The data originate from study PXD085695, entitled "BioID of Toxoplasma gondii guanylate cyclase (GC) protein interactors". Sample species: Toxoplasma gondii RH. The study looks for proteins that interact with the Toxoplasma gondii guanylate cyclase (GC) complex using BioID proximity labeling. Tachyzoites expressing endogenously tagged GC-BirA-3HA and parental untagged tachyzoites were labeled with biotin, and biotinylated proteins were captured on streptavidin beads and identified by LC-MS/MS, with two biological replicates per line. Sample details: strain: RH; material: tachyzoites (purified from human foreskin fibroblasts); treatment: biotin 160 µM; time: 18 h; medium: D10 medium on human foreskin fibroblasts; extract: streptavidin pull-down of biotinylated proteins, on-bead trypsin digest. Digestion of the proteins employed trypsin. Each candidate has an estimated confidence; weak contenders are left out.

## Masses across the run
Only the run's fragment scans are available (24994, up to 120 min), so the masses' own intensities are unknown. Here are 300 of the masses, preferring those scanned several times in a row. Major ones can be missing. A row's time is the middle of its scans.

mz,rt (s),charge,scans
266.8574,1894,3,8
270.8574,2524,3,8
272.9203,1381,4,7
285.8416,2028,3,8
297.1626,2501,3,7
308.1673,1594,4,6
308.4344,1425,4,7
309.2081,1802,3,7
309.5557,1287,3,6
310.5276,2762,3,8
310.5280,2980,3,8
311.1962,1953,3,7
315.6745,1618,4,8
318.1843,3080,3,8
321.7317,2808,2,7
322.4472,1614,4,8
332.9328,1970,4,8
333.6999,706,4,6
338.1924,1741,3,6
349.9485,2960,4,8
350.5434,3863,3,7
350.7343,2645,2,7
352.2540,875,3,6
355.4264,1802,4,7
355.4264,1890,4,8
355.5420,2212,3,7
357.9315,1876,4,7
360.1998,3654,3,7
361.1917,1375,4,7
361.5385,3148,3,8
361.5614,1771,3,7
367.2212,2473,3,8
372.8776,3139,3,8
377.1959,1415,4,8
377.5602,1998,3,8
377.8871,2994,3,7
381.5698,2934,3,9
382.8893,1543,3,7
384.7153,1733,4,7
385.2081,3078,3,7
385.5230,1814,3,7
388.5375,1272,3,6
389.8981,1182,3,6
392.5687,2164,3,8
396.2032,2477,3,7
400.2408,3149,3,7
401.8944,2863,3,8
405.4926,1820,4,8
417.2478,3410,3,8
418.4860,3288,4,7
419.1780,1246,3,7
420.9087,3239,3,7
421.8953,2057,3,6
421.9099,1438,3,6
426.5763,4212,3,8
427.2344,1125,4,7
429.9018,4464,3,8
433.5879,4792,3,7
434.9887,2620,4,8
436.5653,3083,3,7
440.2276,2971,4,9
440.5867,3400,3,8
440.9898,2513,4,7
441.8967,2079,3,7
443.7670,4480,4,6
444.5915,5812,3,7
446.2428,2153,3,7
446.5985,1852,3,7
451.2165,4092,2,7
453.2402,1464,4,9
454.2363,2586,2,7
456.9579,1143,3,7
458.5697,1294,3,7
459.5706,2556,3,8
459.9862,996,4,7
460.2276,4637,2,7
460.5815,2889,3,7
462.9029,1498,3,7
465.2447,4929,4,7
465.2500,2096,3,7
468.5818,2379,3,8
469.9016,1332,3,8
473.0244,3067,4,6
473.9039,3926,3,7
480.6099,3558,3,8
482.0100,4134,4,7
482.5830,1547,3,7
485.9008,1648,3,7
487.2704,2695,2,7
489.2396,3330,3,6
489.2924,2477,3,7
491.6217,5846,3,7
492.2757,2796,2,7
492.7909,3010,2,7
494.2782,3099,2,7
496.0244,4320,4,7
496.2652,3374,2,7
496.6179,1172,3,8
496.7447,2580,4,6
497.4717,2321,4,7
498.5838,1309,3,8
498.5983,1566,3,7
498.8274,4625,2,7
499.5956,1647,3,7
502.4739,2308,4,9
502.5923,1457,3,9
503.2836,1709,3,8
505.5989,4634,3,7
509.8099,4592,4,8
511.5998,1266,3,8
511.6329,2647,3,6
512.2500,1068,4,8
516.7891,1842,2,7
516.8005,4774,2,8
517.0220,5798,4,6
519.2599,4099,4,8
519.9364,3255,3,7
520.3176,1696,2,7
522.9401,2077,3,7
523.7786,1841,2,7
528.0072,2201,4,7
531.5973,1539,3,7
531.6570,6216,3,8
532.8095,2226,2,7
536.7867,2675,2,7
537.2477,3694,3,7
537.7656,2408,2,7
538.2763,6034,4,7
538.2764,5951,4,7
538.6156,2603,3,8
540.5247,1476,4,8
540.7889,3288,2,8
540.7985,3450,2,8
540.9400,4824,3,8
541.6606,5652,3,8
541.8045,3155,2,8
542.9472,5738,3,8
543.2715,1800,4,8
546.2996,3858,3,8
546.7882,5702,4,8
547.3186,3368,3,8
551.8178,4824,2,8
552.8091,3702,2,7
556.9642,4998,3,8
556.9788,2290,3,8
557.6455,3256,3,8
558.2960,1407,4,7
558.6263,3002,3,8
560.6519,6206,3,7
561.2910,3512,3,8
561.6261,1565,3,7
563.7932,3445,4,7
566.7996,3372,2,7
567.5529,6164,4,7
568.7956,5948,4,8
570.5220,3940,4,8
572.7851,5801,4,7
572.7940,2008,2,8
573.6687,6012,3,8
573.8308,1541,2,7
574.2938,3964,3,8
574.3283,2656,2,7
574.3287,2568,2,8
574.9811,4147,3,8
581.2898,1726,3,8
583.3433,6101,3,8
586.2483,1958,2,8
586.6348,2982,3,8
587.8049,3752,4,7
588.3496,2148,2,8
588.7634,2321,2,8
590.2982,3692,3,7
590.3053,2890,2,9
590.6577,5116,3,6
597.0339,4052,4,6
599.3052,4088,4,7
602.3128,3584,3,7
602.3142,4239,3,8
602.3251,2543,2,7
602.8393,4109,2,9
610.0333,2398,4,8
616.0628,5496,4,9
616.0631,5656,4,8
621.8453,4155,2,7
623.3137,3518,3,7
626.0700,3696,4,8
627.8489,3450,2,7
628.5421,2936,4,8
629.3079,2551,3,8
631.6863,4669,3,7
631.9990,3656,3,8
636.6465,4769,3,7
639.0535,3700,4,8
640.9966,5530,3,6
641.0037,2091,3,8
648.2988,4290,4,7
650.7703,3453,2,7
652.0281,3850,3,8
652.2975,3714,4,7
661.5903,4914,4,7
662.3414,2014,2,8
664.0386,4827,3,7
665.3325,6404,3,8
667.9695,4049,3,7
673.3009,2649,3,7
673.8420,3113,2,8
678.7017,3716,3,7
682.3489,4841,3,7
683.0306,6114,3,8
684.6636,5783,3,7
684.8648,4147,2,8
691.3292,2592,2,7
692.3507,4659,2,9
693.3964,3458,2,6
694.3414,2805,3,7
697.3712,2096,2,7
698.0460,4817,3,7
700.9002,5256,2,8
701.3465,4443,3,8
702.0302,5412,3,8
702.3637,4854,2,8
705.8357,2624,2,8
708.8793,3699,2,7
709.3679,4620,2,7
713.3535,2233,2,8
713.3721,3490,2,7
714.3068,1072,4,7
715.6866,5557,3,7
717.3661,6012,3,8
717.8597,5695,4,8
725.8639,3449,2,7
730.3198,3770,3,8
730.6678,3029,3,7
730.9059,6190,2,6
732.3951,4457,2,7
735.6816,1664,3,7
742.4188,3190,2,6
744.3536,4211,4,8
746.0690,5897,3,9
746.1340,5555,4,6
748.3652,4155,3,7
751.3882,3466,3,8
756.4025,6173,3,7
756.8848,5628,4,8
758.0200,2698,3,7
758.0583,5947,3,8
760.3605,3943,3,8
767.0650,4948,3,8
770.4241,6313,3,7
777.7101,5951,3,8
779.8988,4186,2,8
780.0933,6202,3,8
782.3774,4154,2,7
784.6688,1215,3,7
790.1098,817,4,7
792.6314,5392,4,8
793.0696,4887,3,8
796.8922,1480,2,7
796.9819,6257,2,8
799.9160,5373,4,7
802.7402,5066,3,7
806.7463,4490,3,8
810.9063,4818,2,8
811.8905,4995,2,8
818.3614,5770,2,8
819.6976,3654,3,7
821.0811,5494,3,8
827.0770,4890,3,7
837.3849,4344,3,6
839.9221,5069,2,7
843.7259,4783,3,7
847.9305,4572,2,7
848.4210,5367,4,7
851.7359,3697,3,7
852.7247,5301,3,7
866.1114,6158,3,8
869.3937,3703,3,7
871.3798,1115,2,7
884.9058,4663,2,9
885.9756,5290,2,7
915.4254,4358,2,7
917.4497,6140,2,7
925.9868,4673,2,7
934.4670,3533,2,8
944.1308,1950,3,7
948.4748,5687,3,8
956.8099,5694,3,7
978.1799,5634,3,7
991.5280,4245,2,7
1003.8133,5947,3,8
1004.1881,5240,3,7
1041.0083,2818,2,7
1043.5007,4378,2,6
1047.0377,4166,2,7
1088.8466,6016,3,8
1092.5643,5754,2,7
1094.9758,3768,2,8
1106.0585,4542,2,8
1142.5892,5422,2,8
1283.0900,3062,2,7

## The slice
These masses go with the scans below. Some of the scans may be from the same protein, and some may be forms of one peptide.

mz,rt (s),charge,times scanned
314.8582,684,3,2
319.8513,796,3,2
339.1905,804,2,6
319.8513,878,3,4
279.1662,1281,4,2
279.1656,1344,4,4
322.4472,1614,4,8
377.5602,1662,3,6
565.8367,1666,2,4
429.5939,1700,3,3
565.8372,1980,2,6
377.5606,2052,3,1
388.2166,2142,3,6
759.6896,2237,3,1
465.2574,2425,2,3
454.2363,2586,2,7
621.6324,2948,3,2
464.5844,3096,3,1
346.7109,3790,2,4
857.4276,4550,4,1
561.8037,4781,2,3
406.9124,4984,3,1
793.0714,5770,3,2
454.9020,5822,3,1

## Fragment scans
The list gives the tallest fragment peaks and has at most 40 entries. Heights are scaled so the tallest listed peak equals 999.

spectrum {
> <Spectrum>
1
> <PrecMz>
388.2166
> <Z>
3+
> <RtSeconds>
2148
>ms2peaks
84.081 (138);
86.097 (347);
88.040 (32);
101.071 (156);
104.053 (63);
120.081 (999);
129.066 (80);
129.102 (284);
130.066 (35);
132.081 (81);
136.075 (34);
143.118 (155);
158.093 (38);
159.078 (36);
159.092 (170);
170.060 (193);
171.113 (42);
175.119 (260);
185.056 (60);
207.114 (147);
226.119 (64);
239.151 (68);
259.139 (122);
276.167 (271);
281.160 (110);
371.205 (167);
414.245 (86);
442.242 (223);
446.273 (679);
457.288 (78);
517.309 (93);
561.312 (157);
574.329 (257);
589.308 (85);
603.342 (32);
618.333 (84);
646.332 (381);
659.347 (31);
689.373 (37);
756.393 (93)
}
Fragment annotation:
ion	m/z
y1 +R	175.119
y2 +T	276.167
y4 +GL	446.273
y5 +A	517.309
y6 +G	574.329
b3 +VRD	371.205
b4 +A	442.242
b5 +F	589.308
b6 +G	646.332
y1-17	158.093
y2-17	259.139
b2-17	239.151
b2-17^2	120.081
a4	414.245
a5	561.312
a6	618.333
int. GA-28	101.071
int. GA	129.066
int. GL-28	143.118
int. GL	171.113
immonium L/I	86.097
immonium D	88.040
Assignment: VRDAFGAGLTR, probability 99%
From: Rhoptry protein ROP1 (TGRH88_049170, A0A7J6JXY5)

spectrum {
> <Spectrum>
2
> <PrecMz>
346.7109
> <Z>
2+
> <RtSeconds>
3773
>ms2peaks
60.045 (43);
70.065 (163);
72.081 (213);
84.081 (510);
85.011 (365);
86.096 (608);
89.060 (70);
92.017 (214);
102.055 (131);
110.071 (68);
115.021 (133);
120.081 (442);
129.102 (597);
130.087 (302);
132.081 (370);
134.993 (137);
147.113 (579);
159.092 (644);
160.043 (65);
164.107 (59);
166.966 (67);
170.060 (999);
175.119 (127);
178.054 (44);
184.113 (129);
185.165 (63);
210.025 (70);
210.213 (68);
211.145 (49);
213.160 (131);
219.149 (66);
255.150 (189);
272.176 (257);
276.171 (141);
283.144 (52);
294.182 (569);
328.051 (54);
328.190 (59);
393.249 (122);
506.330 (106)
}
Fragment annotation: none made
Assignment: unassigned

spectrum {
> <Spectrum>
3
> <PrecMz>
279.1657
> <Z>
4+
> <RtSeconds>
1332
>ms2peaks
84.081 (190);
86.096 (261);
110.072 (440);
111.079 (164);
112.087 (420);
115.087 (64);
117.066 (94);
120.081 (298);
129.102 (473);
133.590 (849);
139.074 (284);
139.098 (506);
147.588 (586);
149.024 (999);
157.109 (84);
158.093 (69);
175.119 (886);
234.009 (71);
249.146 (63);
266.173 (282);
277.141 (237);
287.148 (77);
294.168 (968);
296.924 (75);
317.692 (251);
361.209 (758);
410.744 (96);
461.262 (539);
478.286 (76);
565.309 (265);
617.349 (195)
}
Fragment annotation:
ion	m/z
y1 +R	175.119
y2^3 +R	111.079
y3 +F	478.286
y5^2 +GV	317.692
y6^2 +S	361.209
y7^2 +V	410.744
b2 +RH	294.168
b2^2	147.588
y1-18	157.109
y1-17	158.093
y3-17	461.262
y5-17	617.349
b2-17	277.141
b2-17^2	139.074
a2	266.173
immonium H	110.072
immonium R-17	112.087
immonium F	120.081
Assignment: RHVSGVFRR, probability 99%
From: Rhoptry protein ROP1 (TGRH88_049170, A0A7J6JXY5)

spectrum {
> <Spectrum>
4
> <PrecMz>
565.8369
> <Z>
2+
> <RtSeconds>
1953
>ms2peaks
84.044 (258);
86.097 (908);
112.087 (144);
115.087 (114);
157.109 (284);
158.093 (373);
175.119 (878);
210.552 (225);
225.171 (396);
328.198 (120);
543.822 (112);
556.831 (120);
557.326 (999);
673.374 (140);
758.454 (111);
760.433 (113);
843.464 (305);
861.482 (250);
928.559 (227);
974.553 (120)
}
Fragment annotation:
ion	m/z
y1 +R	175.119
y8	760.433
y9 +T	861.482
y10 +L	974.553
b7	673.374
b9 +LG	843.464
y1-18	157.109
y1-17	158.093
y3-17	328.198
precursor-18^2	556.831
precursor-17^2	557.326
immonium L/I	86.097
immonium R-17	112.087
Assignment: RLTSGASLGLR, probability 99%
From: Rhoptry protein ROP1 (TGRH88_049170, A0A7J6JXY5)

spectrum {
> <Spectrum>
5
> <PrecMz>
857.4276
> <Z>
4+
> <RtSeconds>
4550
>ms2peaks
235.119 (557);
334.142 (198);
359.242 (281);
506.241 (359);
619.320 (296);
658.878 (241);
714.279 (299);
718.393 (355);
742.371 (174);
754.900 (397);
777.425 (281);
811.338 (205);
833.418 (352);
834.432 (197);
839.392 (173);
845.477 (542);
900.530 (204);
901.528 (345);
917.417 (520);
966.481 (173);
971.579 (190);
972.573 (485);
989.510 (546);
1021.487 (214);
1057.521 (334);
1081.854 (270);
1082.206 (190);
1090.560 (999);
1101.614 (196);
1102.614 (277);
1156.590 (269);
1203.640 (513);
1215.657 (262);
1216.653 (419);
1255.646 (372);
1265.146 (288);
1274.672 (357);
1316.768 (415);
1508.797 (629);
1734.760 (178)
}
Fragment annotation:
ion	m/z
y4	506.241
y5 +L	619.320
y6 +V	718.393
y7 +D	833.418
y9 +GV	989.510
y10 +T	1090.560
y11 +I	1203.640
y12 +A	1274.672
y14 +PH	1508.797
y14^2	754.900
y23^2	1265.146
int. GFE	334.142
Assignment: AIGDAGFEHPSEVQHETIPHAITGVDVLC(+57.02)QAK, probability 90%
From: RNA helicase (BN1205_037430, B9Q0C6)

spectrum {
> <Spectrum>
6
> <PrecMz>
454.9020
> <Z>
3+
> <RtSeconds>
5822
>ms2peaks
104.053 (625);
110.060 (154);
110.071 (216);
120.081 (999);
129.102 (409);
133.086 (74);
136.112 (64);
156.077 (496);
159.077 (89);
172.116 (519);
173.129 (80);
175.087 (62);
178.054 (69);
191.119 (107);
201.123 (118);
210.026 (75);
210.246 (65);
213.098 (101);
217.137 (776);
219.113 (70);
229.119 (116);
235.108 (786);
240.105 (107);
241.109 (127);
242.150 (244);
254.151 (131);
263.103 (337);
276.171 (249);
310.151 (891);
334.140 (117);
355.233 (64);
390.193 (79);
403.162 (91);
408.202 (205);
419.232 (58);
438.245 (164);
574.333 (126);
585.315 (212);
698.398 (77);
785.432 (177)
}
Fragment annotation:
ion	m/z
y1 +H	156.077
y2 +G	213.098
y3 +P	310.151
y4 +K	438.245
y5 +F	585.315
y6 +L	698.398
y7 +S	785.432
a2	217.137
int. AS	159.077
int. SL-28	173.129
int. FA-28	191.119
int. SL	201.123
int. FA	219.113
int. LD	229.119
int. DF-28	235.108
int. DF	263.103
int. FK	276.171
int. DFA	334.140
int. FASL	419.232
immonium M	104.053
immonium H	110.071
immonium F	120.081
Assignment: MLDFASLFKPGH, probability 99%
From: Uncharacterized protein (BN1205_030670, A0A0F7V8J3)

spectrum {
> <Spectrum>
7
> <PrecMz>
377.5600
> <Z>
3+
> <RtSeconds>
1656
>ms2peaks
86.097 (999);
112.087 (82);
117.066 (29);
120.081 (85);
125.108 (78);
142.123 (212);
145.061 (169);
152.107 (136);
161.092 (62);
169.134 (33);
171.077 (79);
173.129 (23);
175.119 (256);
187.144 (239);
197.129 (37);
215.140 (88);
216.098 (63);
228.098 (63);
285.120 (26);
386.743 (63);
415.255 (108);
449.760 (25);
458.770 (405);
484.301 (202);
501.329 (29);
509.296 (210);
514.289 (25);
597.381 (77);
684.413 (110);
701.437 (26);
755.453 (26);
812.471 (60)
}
Fragment annotation:
ion	m/z
y1 +R	175.119
y4 +GLR	501.329
y6 +SL	701.437
y7^2 +A	386.743
y8^2 +G	415.255
y9^2 +S	458.770
y10^2 +T	509.296
b2 +LT	215.140
y4-17	484.301
y5-17	597.381
y6-17	684.413
y7-17	755.453
y8-17	812.471
y9-18^2	449.760
b2-18	197.129
a2	187.144
int. SG-28	117.066
int. SG	145.061
int. SGA	216.098
immonium L/I	86.097
immonium R-17	112.087
Assignment: LTSGASLGLRR, probability 99%
From: Rhoptry protein ROP1 (TGRH88_049170, A0A7J6JXY5)

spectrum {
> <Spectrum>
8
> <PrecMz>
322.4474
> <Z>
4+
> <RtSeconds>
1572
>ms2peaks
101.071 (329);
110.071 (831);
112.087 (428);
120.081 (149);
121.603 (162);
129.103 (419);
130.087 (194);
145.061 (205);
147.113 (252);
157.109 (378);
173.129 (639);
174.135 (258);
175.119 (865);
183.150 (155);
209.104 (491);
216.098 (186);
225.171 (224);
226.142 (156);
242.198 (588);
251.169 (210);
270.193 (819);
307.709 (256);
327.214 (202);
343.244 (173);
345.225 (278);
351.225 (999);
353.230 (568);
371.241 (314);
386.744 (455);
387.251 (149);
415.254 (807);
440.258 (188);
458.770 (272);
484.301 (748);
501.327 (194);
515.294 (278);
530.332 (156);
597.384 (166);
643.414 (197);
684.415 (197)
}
Compared with scan 7, the neutral mass is about 156.10 Da heavier. The peaks in common include that scan's y1, y4, y7^2, y8^2 and y9^2. Shifted by that mass: scan 7's b2 to 371.241 (b3 here).
Fragment annotation:
ion	m/z
y1 +R	175.119
y4 +GLR	501.327
y4^2	251.169
y5^2 +L	307.709
y6^2 +S	351.225
y7^2 +A	386.744
y8^2 +G	415.254
y9^2 +S	458.770
b2 +RL	270.193
b3 +T	371.241
b5 +SG	515.294
y1-18	157.109
y4-17	484.301
y5-17	597.384
y6-17	684.415
b3-18	353.230
b4-18	440.258
a2	242.198
a3	343.244
int. SG	145.061
int. SGA	216.098
int. GLR	327.214
immonium R-17	112.087
Assignment: RLTSGASLGLRR, probability 99%
From: Rhoptry protein ROP1 (TGRH88_049170, A0A7J6JXY5)

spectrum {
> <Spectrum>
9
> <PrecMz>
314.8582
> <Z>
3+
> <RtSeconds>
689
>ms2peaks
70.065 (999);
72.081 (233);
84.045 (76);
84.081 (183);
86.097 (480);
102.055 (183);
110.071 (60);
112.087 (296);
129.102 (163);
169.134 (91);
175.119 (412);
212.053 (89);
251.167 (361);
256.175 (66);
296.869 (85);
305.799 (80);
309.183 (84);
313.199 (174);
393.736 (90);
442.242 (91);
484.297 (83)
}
Fragment annotation:
ion	m/z
y1 +R	175.119
y4^2 +GLR	251.167
y7^2 +VGE	393.736
b2 +RV	256.175
b3 +G	313.199
b4 +E	442.242
y4-17	484.297
precursor-17^3	309.183
immonium V	72.081
immonium E-18	84.045
immonium L/I	86.097
immonium E	102.055
immonium R-17	112.087
Assignment: RVGEGLRR, probability 99%
From: Rhoptry protein ROP1 (TGRH88_049170, A0A7J6JXY5)

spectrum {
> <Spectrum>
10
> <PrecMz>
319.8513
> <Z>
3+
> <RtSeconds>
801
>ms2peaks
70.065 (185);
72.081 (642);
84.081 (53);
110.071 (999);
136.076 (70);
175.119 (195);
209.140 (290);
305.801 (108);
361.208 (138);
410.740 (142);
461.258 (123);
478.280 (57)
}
Compared with scan 3, this peptide measures about 156.10 Da lighter. Recurring here: that scan's y1, y3, y6^2 and y7^2.
Fragment annotation:
ion	m/z
y1 +R	175.119
y3 +FR	478.280
y6^2 +SGV	361.208
y7^2 +V	410.740
y3-17	461.258
a2	209.140
immonium V	72.081
immonium H	110.071
Assignment: HVSGVFRR, probability 99%
From: Rhoptry protein ROP1 (TGRH88_049170, A0A7J6JXY5)

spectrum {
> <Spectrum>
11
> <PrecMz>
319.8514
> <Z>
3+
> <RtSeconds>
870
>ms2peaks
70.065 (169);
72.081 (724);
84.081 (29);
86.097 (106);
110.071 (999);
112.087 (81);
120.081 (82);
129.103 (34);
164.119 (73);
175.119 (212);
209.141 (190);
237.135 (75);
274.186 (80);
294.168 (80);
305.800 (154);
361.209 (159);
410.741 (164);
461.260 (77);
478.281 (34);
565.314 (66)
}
The same precursor as scan 10. Shared peaks include that scan's y1, y6^2 and y7^2.
Fragment annotation:
ion	m/z
y1 +R	175.119
y6^2	361.209
y7^2 +V	410.741
b2 +HV	237.135
y3-17	461.260
a2	209.141
immonium V	72.081
immonium H	110.071
immonium R-17	112.087
immonium F	120.081
Assignment: HVSGVFRR, probability 85% or RHVSGVFR, probability 15%
Another sequence also explains some of the peaks.
From: Rhoptry protein ROP1 (TGRH88_049170, A0A7J6JXY5)

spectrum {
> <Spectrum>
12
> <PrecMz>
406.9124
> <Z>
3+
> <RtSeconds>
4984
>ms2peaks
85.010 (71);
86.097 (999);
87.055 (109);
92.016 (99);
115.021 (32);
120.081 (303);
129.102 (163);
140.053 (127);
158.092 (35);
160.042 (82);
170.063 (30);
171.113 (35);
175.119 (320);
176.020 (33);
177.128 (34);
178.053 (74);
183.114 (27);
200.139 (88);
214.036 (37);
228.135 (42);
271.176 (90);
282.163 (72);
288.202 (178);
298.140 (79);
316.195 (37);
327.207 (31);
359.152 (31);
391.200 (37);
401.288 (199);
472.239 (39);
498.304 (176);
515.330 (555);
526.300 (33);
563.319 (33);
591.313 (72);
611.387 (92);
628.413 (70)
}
Fragment annotation:
ion	m/z
y1 +R	175.119
y2 +L	288.202
y3 +L	401.288
y4 +N	515.330
y5 +L	628.413
b3 +FKD	391.200
b5 +SL	591.313
y1-17	158.092
y2-17	271.176
y4-17	498.304
y5-17	611.387
a5	563.319
int. LN-28	200.139
int. LN	228.135
immonium L/I	86.097
immonium N	87.055
immonium F	120.081
Assignment: FKDSLLNLLR, probability 98%
From: Heat shock protein 90, putative (BN1205_014980, A0A0F7UMP6)

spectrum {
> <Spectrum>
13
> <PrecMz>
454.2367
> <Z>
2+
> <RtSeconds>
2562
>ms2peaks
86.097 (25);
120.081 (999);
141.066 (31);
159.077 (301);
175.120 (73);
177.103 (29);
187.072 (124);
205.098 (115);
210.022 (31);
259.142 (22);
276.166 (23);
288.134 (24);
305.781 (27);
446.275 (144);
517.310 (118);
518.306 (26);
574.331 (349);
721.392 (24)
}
Compared with scan 1, the neutral mass is about 255.17 Da lighter. Recurring here: that scan's y1, y2, y4, y5 and y6. Shifted by that mass: that scan's b4 to 187.072 (b2 here).
Fragment annotation:
ion	m/z
y1 +R	175.120
y2 +T	276.166
y4 +GL	446.275
y5 +A	517.310
y6 +G	574.331
y7 +F	721.392
b2 +DA	187.072
y2-17	259.142
a2	159.077
int. FG-28	177.103
int. FG	205.098
immonium L/I	86.097
immonium F	120.081
Assignment: DAFGAGLTR, probability 99%
From: Rhoptry protein ROP1 (TGRH88_049170, A0A7J6JXY5)

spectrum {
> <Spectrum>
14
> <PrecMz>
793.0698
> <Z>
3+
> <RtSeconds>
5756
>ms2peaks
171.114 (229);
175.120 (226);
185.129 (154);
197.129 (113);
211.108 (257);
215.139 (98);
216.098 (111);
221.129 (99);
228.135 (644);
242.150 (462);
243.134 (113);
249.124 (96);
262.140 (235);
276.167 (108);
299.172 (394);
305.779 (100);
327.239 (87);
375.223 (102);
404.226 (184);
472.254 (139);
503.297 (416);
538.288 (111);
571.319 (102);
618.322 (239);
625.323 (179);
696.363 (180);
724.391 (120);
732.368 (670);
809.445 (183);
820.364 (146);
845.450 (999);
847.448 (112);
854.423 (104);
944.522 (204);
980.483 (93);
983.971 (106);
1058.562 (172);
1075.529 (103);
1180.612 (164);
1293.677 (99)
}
Fragment annotation:
ion	m/z
y1 +R	175.120
y2 +T	276.167
y3 +Q	404.226
y4 +V	503.297
y5 +D	618.322
y6 +N	732.368
y7 +L	845.450
y8 +V	944.522
y9 +N	1058.562
b2 +GL	171.114
b3 +A	242.150
int. LA	185.129
int. IT-18	197.129
int. IT	215.139
int. SQ	216.098
int. TF-28	221.129
int. LN	228.135
int. TF	249.124
Assignment: GLAITFVASQDDTNVLNDVQTR, probability 99%
From: RNA helicase (BN1205_037430, B9Q0C6)

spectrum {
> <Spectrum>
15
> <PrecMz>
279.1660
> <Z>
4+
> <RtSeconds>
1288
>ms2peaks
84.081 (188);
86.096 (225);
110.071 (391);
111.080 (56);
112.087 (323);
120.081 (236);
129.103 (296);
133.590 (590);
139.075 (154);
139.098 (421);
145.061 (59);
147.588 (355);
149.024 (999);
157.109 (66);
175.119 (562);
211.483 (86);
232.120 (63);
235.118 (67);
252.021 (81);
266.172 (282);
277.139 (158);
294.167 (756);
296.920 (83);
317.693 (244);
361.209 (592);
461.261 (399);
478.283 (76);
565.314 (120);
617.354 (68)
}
Same precursor as scan 3. The peaks in common include that scan's b2, b2^2, y1, y2^3, y5^2 and y6^2.
Fragment annotation:
ion	m/z
y1 +R	175.119
y2^3 +R	111.080
y5^2 +GVF	317.693
y6^2 +S	361.209
b2 +RH	294.167
b2^2	147.588
y1-18	157.109
y3-17	461.261
y5-17	617.354
b2-17	277.139
b2-17^2	139.075
a2	266.172
int. SG	145.061
immonium H	110.071
immonium R-17	112.087
immonium F	120.081
Assignment: RHVSGVFRR, probability 99%
From: Rhoptry protein ROP1 (TGRH88_049170, A0A7J6JXY5)

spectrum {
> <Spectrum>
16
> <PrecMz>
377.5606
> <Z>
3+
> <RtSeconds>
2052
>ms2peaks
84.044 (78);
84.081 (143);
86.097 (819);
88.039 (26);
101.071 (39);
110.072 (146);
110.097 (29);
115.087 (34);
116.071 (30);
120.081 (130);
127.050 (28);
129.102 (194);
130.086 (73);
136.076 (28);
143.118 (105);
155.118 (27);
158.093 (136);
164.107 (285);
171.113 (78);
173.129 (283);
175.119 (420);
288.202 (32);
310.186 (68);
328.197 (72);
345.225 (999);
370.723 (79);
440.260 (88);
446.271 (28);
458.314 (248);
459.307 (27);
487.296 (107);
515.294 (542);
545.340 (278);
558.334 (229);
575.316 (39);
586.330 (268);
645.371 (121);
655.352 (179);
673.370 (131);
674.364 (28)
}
Relative to scan 8, the neutral mass is about 156.10 Da lighter. Shared peaks include that scan's b5 and y1. Shifted by that mass: scan 8's y4 to 345.225 (y3 here).
Fragment annotation:
ion	m/z
y1 +R	175.119
y2 +L	288.202
y3 +G	345.225
y4 +L	458.314
y5 +S	545.340
b5	515.294
b6 +A	586.330
b7 +S	673.370
y1-17	158.093
y3-17	328.197
b4-18	440.260
b7-18	655.352
a5	487.296
a6	558.334
a7	645.371
int. LG-28	143.118
int. LG	171.113
immonium L/I	86.097
Assignment: RLTSGASLGLR, probability 99%
From: Rhoptry protein ROP1 (TGRH88_049170, A0A7J6JXY5)

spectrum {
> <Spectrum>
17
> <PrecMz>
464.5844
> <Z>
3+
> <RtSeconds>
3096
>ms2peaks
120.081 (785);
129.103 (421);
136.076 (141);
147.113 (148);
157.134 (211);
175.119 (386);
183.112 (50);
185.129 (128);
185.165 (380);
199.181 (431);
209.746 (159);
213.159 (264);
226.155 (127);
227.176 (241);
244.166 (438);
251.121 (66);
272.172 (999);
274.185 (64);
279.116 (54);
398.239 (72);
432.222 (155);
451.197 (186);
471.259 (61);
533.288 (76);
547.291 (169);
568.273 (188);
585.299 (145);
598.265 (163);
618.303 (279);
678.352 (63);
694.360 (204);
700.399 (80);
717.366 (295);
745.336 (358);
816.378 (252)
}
Fragment annotation:
ion	m/z
y1 +K	147.113
y2 +P	244.166
y5 +MAT	547.291
y6 +F	694.360
b4	471.259
b5 +N	585.299
y1-18	129.103
y2-18	226.155
y4-18	398.239
b5-17	568.273
immonium F	120.081
Assignment: KDVQNIFMATPK, probability 99%
From: RNA helicase (BN1205_037430, B9Q0C6)

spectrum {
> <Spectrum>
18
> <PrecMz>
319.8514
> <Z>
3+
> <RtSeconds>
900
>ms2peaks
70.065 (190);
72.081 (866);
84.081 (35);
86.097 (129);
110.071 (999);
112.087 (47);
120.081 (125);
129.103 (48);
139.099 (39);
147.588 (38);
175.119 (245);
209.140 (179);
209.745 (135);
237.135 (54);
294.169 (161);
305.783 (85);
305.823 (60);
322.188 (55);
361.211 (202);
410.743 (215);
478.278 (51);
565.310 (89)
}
Against scan 3, the neutral mass is about 156.10 Da lighter. Shared peaks include scan 3's b2, b2^2 and y1. Moved by the same mass: that scan's y3 to 322.188 (y2 here).
Fragment annotation:
ion	m/z
y1 +R	175.119
y2 +F	322.188
y4 +GV	478.278
y5 +S	565.310
b2 +RH	294.169
b2^2	147.588
int. HV-28	209.140
int. HV	237.135
immonium V	72.081
immonium H	110.071
immonium R-17	112.087
immonium F	120.081
Assignment: RHVSGVFR, probability 98%
From: Rhoptry protein ROP1 (TGRH88_049170, A0A7J6JXY5)

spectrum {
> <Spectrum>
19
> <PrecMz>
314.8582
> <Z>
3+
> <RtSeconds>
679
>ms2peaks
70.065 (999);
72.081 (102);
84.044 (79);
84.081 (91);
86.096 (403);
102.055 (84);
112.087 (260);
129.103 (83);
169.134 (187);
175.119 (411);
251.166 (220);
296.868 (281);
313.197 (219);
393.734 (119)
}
The same precursor as scan 9 and at about the same time. Recurring here: that scan's b3, y1, y4^2 and y7^2.
Fragment annotation:
ion	m/z
y1 +R	175.119
y4^2 +GLR	251.166
y7^2 +VGE	393.734
b3 +RVG	313.197
immonium V	72.081
immonium E-18	84.044
immonium L/I	86.096
immonium E	102.055
immonium R-17	112.087
Assignment: RVGEGLRR, probability 99%
From: Rhoptry protein ROP1 (TGRH88_049170, A0A7J6JXY5)

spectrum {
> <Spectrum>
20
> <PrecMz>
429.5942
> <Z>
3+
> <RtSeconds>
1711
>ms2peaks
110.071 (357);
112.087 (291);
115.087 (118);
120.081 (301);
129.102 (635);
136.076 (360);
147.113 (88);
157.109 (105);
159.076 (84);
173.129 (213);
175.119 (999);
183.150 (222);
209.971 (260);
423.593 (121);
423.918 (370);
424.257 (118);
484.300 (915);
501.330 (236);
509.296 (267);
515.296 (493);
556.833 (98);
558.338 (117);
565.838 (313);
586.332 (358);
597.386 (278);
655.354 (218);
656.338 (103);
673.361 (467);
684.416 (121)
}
Same neutral mass as scan 8, at another charge, but 2 min later. The peaks in common include scan 8's b5, y1 and y4.
Fragment annotation:
ion	m/z
y1 +R	175.119
y4 +GLR	501.330
y10^2	509.296
y11^2 +L	565.838
b5	515.296
b6 +A	586.332
b7 +S	673.361
b11^2	556.833
y1-18	157.109
y4-17	484.300
y5-17	597.386
y6-17	684.416
b7-18	655.354
b7-17	656.338
a6	558.338
precursor-18^3	423.593
precursor-17^3	423.918
int. AS	159.076
immonium R-17	112.087
Assignment: RLTSGASLGLRR, probability 99%
From: Rhoptry protein ROP1 (TGRH88_049170, A0A7J6JXY5)

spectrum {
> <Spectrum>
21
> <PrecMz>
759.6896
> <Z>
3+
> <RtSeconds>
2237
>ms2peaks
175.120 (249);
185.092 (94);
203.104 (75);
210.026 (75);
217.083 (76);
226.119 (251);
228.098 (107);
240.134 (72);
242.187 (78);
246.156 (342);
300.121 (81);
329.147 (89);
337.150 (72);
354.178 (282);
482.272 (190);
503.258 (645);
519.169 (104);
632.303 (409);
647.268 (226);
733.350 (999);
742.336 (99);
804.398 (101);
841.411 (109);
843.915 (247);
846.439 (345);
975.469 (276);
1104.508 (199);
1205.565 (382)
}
Fragment annotation:
ion	m/z
y1 +R	175.120
y2 +A	246.156
y5 +GAE	503.258
y6 +E	632.303
y7 +T	733.350
y8 +I	846.439
y9 +E	975.469
y10 +E	1104.508
y11 +T	1205.565
y15^2	843.915
b3-18	228.098
b4-18	329.147
int. TT-18	185.092
int. TT	203.104
int. TD	217.083
int. PQ	226.119
int. PQQ	354.178
int. PQQK	482.272
Assignment: GSTTDEPQQKTEEITEGAEAR, probability 99%
From: Uncharacterized protein (BN1205_030670, A0A0F7V8J3)

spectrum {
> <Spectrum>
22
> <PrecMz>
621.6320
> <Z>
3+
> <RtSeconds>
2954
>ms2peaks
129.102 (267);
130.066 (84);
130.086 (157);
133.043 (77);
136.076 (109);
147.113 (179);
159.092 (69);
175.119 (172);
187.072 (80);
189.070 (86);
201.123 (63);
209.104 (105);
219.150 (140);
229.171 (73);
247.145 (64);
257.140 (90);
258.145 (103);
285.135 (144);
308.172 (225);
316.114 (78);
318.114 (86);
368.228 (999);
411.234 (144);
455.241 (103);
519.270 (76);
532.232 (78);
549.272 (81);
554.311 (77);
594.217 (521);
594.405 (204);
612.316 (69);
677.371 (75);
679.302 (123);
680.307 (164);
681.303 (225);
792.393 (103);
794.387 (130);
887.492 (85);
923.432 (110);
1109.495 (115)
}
Fragment annotation:
ion	m/z
y1 +K	147.113
y4 +C(+57.02)LE	549.272
y5 +K	677.371
y6 +D	792.393
b3 +VAH	308.172
b4 +F	455.241
b5 +V	554.311
y1-18	129.102
y1-17	130.086
y2-18	258.145
y8-18^2	532.232
immonium C(cam)	133.043
Assignment: VAHFVLDEC(+57.02)DKC(+57.02)LEK, probability 99%
From: RNA helicase (BN1205_037430, B9Q0C6)

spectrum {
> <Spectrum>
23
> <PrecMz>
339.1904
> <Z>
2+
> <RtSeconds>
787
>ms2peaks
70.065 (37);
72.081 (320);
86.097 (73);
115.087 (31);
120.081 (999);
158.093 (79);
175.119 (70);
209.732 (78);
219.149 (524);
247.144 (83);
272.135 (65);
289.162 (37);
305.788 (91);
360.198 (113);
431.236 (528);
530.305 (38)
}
Fragment annotation:
ion	m/z
y1 +R	175.119
y3 +GG	289.162
y4 +A	360.198
y5 +A	431.236
y6 +V	530.305
b2 +FV	247.144
y1-17	158.093
y3-17	272.135
a2	219.149
immonium V	72.081
immonium F	120.081
Assignment: FVAAGGR, probability 99%
From: Rhoptry protein ROP1 (TGRH88_049170, A0A7J6JXY5)

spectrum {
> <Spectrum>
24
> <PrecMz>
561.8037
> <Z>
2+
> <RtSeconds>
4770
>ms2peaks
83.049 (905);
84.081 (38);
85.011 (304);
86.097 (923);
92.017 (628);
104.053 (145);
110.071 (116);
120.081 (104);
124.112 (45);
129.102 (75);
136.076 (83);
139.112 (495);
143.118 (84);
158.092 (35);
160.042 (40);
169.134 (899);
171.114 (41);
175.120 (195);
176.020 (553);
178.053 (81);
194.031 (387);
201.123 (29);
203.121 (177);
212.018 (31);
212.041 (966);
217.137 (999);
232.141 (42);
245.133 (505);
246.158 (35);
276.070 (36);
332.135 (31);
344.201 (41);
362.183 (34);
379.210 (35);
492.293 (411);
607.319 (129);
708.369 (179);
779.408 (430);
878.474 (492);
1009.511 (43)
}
Fragment annotation:
ion	m/z
y1 +R	175.120
y2 +G	232.141
y3 +F	379.210
y4 +L	492.293
y5 +D	607.319
y6 +T	708.369
y7 +A	779.408
y8 +V	878.474
y9 +M	1009.511
b2 +IM	245.133
b3 +V	344.201
y1-17	158.092
y3-17	362.183
a2	217.137
int. VA-28	143.118
int. VA	171.114
immonium L/I	86.097
immonium M	104.053
immonium F	120.081
Assignment: IMVATDLFGR, probability 99%
From: RNA helicase (BN1205_037430, B9Q0C6)

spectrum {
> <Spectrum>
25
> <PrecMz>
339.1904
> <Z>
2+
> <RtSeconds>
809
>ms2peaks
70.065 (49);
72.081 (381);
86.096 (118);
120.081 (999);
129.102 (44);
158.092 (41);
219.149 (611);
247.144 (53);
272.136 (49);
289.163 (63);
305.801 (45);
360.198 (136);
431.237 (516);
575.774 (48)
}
Same precursor as scan 23 and at about the same time. Recurring here: scan 23's b2, y3, y4 and y5.
Fragment annotation:
ion	m/z
y3 +GGR	289.163
y4 +A	360.198
y5 +A	431.237
b2 +FV	247.144
y1-17	158.092
y3-17	272.136
a2	219.149
immonium V	72.081
immonium F	120.081
Assignment: FVAAGGR, probability 98%
From: Rhoptry protein ROP1 (TGRH88_049170, A0A7J6JXY5)

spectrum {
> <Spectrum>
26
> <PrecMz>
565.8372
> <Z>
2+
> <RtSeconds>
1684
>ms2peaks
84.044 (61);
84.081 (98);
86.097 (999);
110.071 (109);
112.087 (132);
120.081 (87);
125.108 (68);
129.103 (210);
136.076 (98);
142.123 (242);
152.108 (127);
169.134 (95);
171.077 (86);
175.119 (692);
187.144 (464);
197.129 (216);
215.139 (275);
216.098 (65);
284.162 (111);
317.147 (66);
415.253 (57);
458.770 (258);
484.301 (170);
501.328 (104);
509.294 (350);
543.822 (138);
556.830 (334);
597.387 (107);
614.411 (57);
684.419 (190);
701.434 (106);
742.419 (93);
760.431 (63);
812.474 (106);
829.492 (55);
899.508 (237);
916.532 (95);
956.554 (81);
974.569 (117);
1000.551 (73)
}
The same neutral mass as scan 7, at another charge and at about the same time. The peaks in common include scan 7's b2, y1, y4, y8^2, y9^2 and y10^2.
Fragment annotation:
ion	m/z
y1 +R	175.119
y4 +GLR	501.328
y5 +L	614.411
y8^2 +GAS	415.253
y9 +S	916.532
y9^2	458.770
y10^2 +T	509.294
b2 +LT	215.139
b10	956.554
y4-17	484.301
y5-17	597.387
y6-17	684.419
y8-17	812.474
y9-17	899.508
y10-17	1000.551
b2-18	197.129
b3-18	284.162
a2	187.144
precursor-18^2	556.830
int. SGA	216.098
int. TSGA	317.147
immonium L/I	86.097
immonium R-17	112.087
Assignment: LTSGASLGLRR, probability 99%
From: Rhoptry protein ROP1 (TGRH88_049170, A0A7J6JXY5)

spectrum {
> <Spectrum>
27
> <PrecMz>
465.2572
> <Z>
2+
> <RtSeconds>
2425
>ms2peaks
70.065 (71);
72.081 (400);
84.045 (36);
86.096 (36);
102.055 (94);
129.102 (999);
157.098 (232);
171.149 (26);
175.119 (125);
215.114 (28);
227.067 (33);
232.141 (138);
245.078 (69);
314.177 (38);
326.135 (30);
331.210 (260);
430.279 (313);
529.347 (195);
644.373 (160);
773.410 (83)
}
Fragment annotation:
ion	m/z
y1 +R	175.119
y2 +G	232.141
y3 +V	331.210
y4 +V	430.279
y5 +V	529.347
y6 +D	644.373
y7 +E	773.410
b2 +GV	157.098
y2-17	215.114
a2	129.102
int. ED-18	227.067
int. ED	245.078
immonium V	72.081
immonium E-18	84.045
immonium E	102.055
Assignment: GVEDVVVGR, probability 99%
From: RNA helicase (BN1205_037430, B9Q0C6)

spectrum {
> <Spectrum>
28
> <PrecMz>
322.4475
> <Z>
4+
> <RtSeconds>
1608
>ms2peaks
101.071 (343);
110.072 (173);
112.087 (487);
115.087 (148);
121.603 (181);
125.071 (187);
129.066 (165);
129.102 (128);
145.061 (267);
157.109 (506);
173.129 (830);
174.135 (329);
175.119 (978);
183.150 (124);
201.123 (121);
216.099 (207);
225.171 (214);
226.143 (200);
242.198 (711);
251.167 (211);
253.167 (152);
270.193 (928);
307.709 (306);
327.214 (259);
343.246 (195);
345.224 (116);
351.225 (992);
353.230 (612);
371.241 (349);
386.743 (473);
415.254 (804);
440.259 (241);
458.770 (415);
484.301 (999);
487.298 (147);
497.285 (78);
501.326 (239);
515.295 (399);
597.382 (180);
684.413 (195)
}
The same neutral mass as scan 20, at another charge, but 2 min earlier. The peaks in common include scan 20's b5, y1 and y4.
Fragment annotation:
ion	m/z
y1 +R	175.119
y4 +GLR	501.326
y4^2	251.167
y5^2 +L	307.709
y6^2 +S	351.225
y7^2 +A	386.743
y8^2 +G	415.254
y9^2 +S	458.770
b2 +RL	270.193
b3 +T	371.241
b5 +SG	515.295
y1-18	157.109
y4-17	484.301
y5-17	597.382
y6-17	684.413
b2-17	253.167
b3-18	353.230
b4-18	440.259
b5-18	497.285
a2	242.198
a3	343.246
a5	487.298
int. GA-28	101.071
int. GA	129.066
int. SG	145.061
int. SL-28	173.129
int. SL	201.123
int. SGA	216.099
int. GLR	327.214
immonium R-17	112.087
Assignment: RLTSGASLGLRR, probability 99%
From: Rhoptry protein ROP1 (TGRH88_049170, A0A7J6JXY5)

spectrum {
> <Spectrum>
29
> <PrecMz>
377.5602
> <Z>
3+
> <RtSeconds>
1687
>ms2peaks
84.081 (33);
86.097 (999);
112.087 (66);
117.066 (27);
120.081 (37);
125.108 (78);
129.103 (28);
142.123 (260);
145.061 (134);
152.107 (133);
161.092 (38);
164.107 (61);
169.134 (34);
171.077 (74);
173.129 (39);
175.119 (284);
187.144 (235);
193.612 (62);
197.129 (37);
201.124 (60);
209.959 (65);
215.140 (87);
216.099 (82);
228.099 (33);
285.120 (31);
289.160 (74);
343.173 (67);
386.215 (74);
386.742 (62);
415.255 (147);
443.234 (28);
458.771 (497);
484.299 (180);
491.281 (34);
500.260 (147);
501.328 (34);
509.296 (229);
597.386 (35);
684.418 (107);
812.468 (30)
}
Same precursor as scan 7. The peaks in common include that scan's b2, y1, y4, y7^2, y8^2, y9^2 and y10^2.
Fragment annotation:
ion	m/z
y1 +R	175.119
y4 +GLR	501.328
y7^2 +ASL	386.742
y8^2 +G	415.255
y9^2 +S	458.771
y10^2 +T	509.296
b2 +LT	215.140
y4-17	484.299
y5-17	597.386
y6-17	684.418
b2-18	197.129
a2	187.144
int. SG-28	117.066
int. SG	145.061
int. SL-28	173.129
int. SL	201.124
int. SGA	216.099
immonium L/I	86.097
immonium R-17	112.087
Assignment: LTSGASLGLRR, probability 99%
From: Rhoptry protein ROP1 (TGRH88_049170, A0A7J6JXY5)

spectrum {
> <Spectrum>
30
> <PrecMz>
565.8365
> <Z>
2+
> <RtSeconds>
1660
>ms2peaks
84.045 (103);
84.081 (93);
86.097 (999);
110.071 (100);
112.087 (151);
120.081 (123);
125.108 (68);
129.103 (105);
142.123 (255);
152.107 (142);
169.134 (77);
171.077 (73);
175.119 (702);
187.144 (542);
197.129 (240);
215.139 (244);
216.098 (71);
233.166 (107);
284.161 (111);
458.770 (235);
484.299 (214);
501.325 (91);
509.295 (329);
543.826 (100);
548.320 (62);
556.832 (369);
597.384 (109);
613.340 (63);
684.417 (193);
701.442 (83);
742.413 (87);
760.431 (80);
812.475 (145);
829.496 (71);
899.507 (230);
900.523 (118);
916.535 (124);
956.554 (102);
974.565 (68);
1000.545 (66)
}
The same neutral mass as scan 7, at another charge and at about the same time. The peaks in common include scan 7's b2, y1, y4, y6, y9^2 and y10^2.
Fragment annotation:
ion	m/z
y1 +R	175.119
y4 +GLR	501.325
y6 +SL	701.442
y8 +GA	829.496
y9 +S	916.535
y9^2	458.770
y10^2 +T	509.295
b2 +LT	215.139
b10	956.554
y4-17	484.299
y5-17	597.384
y6-17	684.417
y8-17	812.475
y9-17	899.507
y10-17	1000.545
b2-18	197.129
b3-18	284.161
a2	187.144
precursor-18^2	556.832
int. SGA	216.098
immonium L/I	86.097
immonium R-17	112.087
Assignment: LTSGASLGLRR, probability 99%
From: Rhoptry protein ROP1 (TGRH88_049170, A0A7J6JXY5)

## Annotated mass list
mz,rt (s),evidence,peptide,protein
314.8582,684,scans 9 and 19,RVGEGLRR,Rhoptry protein ROP1 (A0A7J6JXY5)
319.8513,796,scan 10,HVSGVFRR,Rhoptry protein ROP1 (A0A7J6JXY5)
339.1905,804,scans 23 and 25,FVAAGGR,Rhoptry protein ROP1 (A0A7J6JXY5)
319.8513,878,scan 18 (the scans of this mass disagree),RHVSGVFR,Rhoptry protein ROP1 (A0A7J6JXY5)
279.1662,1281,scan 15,RHVSGVFRR,Rhoptry protein ROP1 (A0A7J6JXY5)
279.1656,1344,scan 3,RHVSGVFRR,Rhoptry protein ROP1 (A0A7J6JXY5)
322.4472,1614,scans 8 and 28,RLTSGASLGLRR,Rhoptry protein ROP1 (A0A7J6JXY5)
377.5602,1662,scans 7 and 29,LTSGASLGLRR,Rhoptry protein ROP1 (A0A7J6JXY5)
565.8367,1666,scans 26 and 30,LTSGASLGLRR,Rhoptry protein ROP1 (A0A7J6JXY5)
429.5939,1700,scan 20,RLTSGASLGLRR,Rhoptry protein ROP1 (A0A7J6JXY5)
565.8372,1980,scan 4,RLTSGASLGLR,Rhoptry protein ROP1 (A0A7J6JXY5)
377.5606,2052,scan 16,RLTSGASLGLR,Rhoptry protein ROP1 (A0A7J6JXY5)
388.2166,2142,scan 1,VRDAFGAGLTR,Rhoptry protein ROP1 (A0A7J6JXY5)
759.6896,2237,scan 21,GSTTDEPQQKTEEITEGAEAR,Uncharacterized protein (A0A0F7V8J3)
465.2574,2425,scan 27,GVEDVVVGR,RNA helicase (B9Q0C6)
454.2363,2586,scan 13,DAFGAGLTR,Rhoptry protein ROP1 (A0A7J6JXY5)
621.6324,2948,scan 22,VAHFVLDEC(+57.02)DKC(+57.02)LEK,RNA helicase (B9Q0C6)
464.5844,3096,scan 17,KDVQNIFMATPK,RNA helicase (B9Q0C6)
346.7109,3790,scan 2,unlabelled,-
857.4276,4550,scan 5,AIGDAGFEHPSEVQHETIPHAITGVDVLC(+57.02)QAK,RNA helicase (B9Q0C6)
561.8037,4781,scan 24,IMVATDLFGR,RNA helicase (B9Q0C6)
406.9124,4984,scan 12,FKDSLLNLLR,"Heat shock protein 90, putative (A0A0F7UMP6)"
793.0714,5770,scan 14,GLAITFVASQDDTNVLNDVQTR,RNA helicase (B9Q0C6)
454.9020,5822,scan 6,MLDFASLFKPGH,Uncharacterized protein (A0A0F7V8J3)

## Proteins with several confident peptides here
- Scans 1, 3, 4, 7, 8, 9, 10, 11, 13, 15, 16, 18, 19, 20, 23, 25, 26, 28, 29 and 30: 10 peptides of Rhoptry protein ROP1 (TGRH88_049170, A0A7J6JXY5). These scans cover residues 298-306, 335-353 and 380-397 of its 424 residues.
- Scans 5, 14, 17, 22, 24 and 27: 6 peptides of RNA helicase (BN1205_037430, B9Q0C6). These scans cover residues 27-35, 58-89, 198-212, 217-228, 348-357 and 393-414 of its 434 residues.
- Scans 6 and 21: 2 peptides of Uncharacterized protein (BN1205_030670, A0A0F7V8J3). These scans cover residues 376-396 and 660-671 of its 671 residues.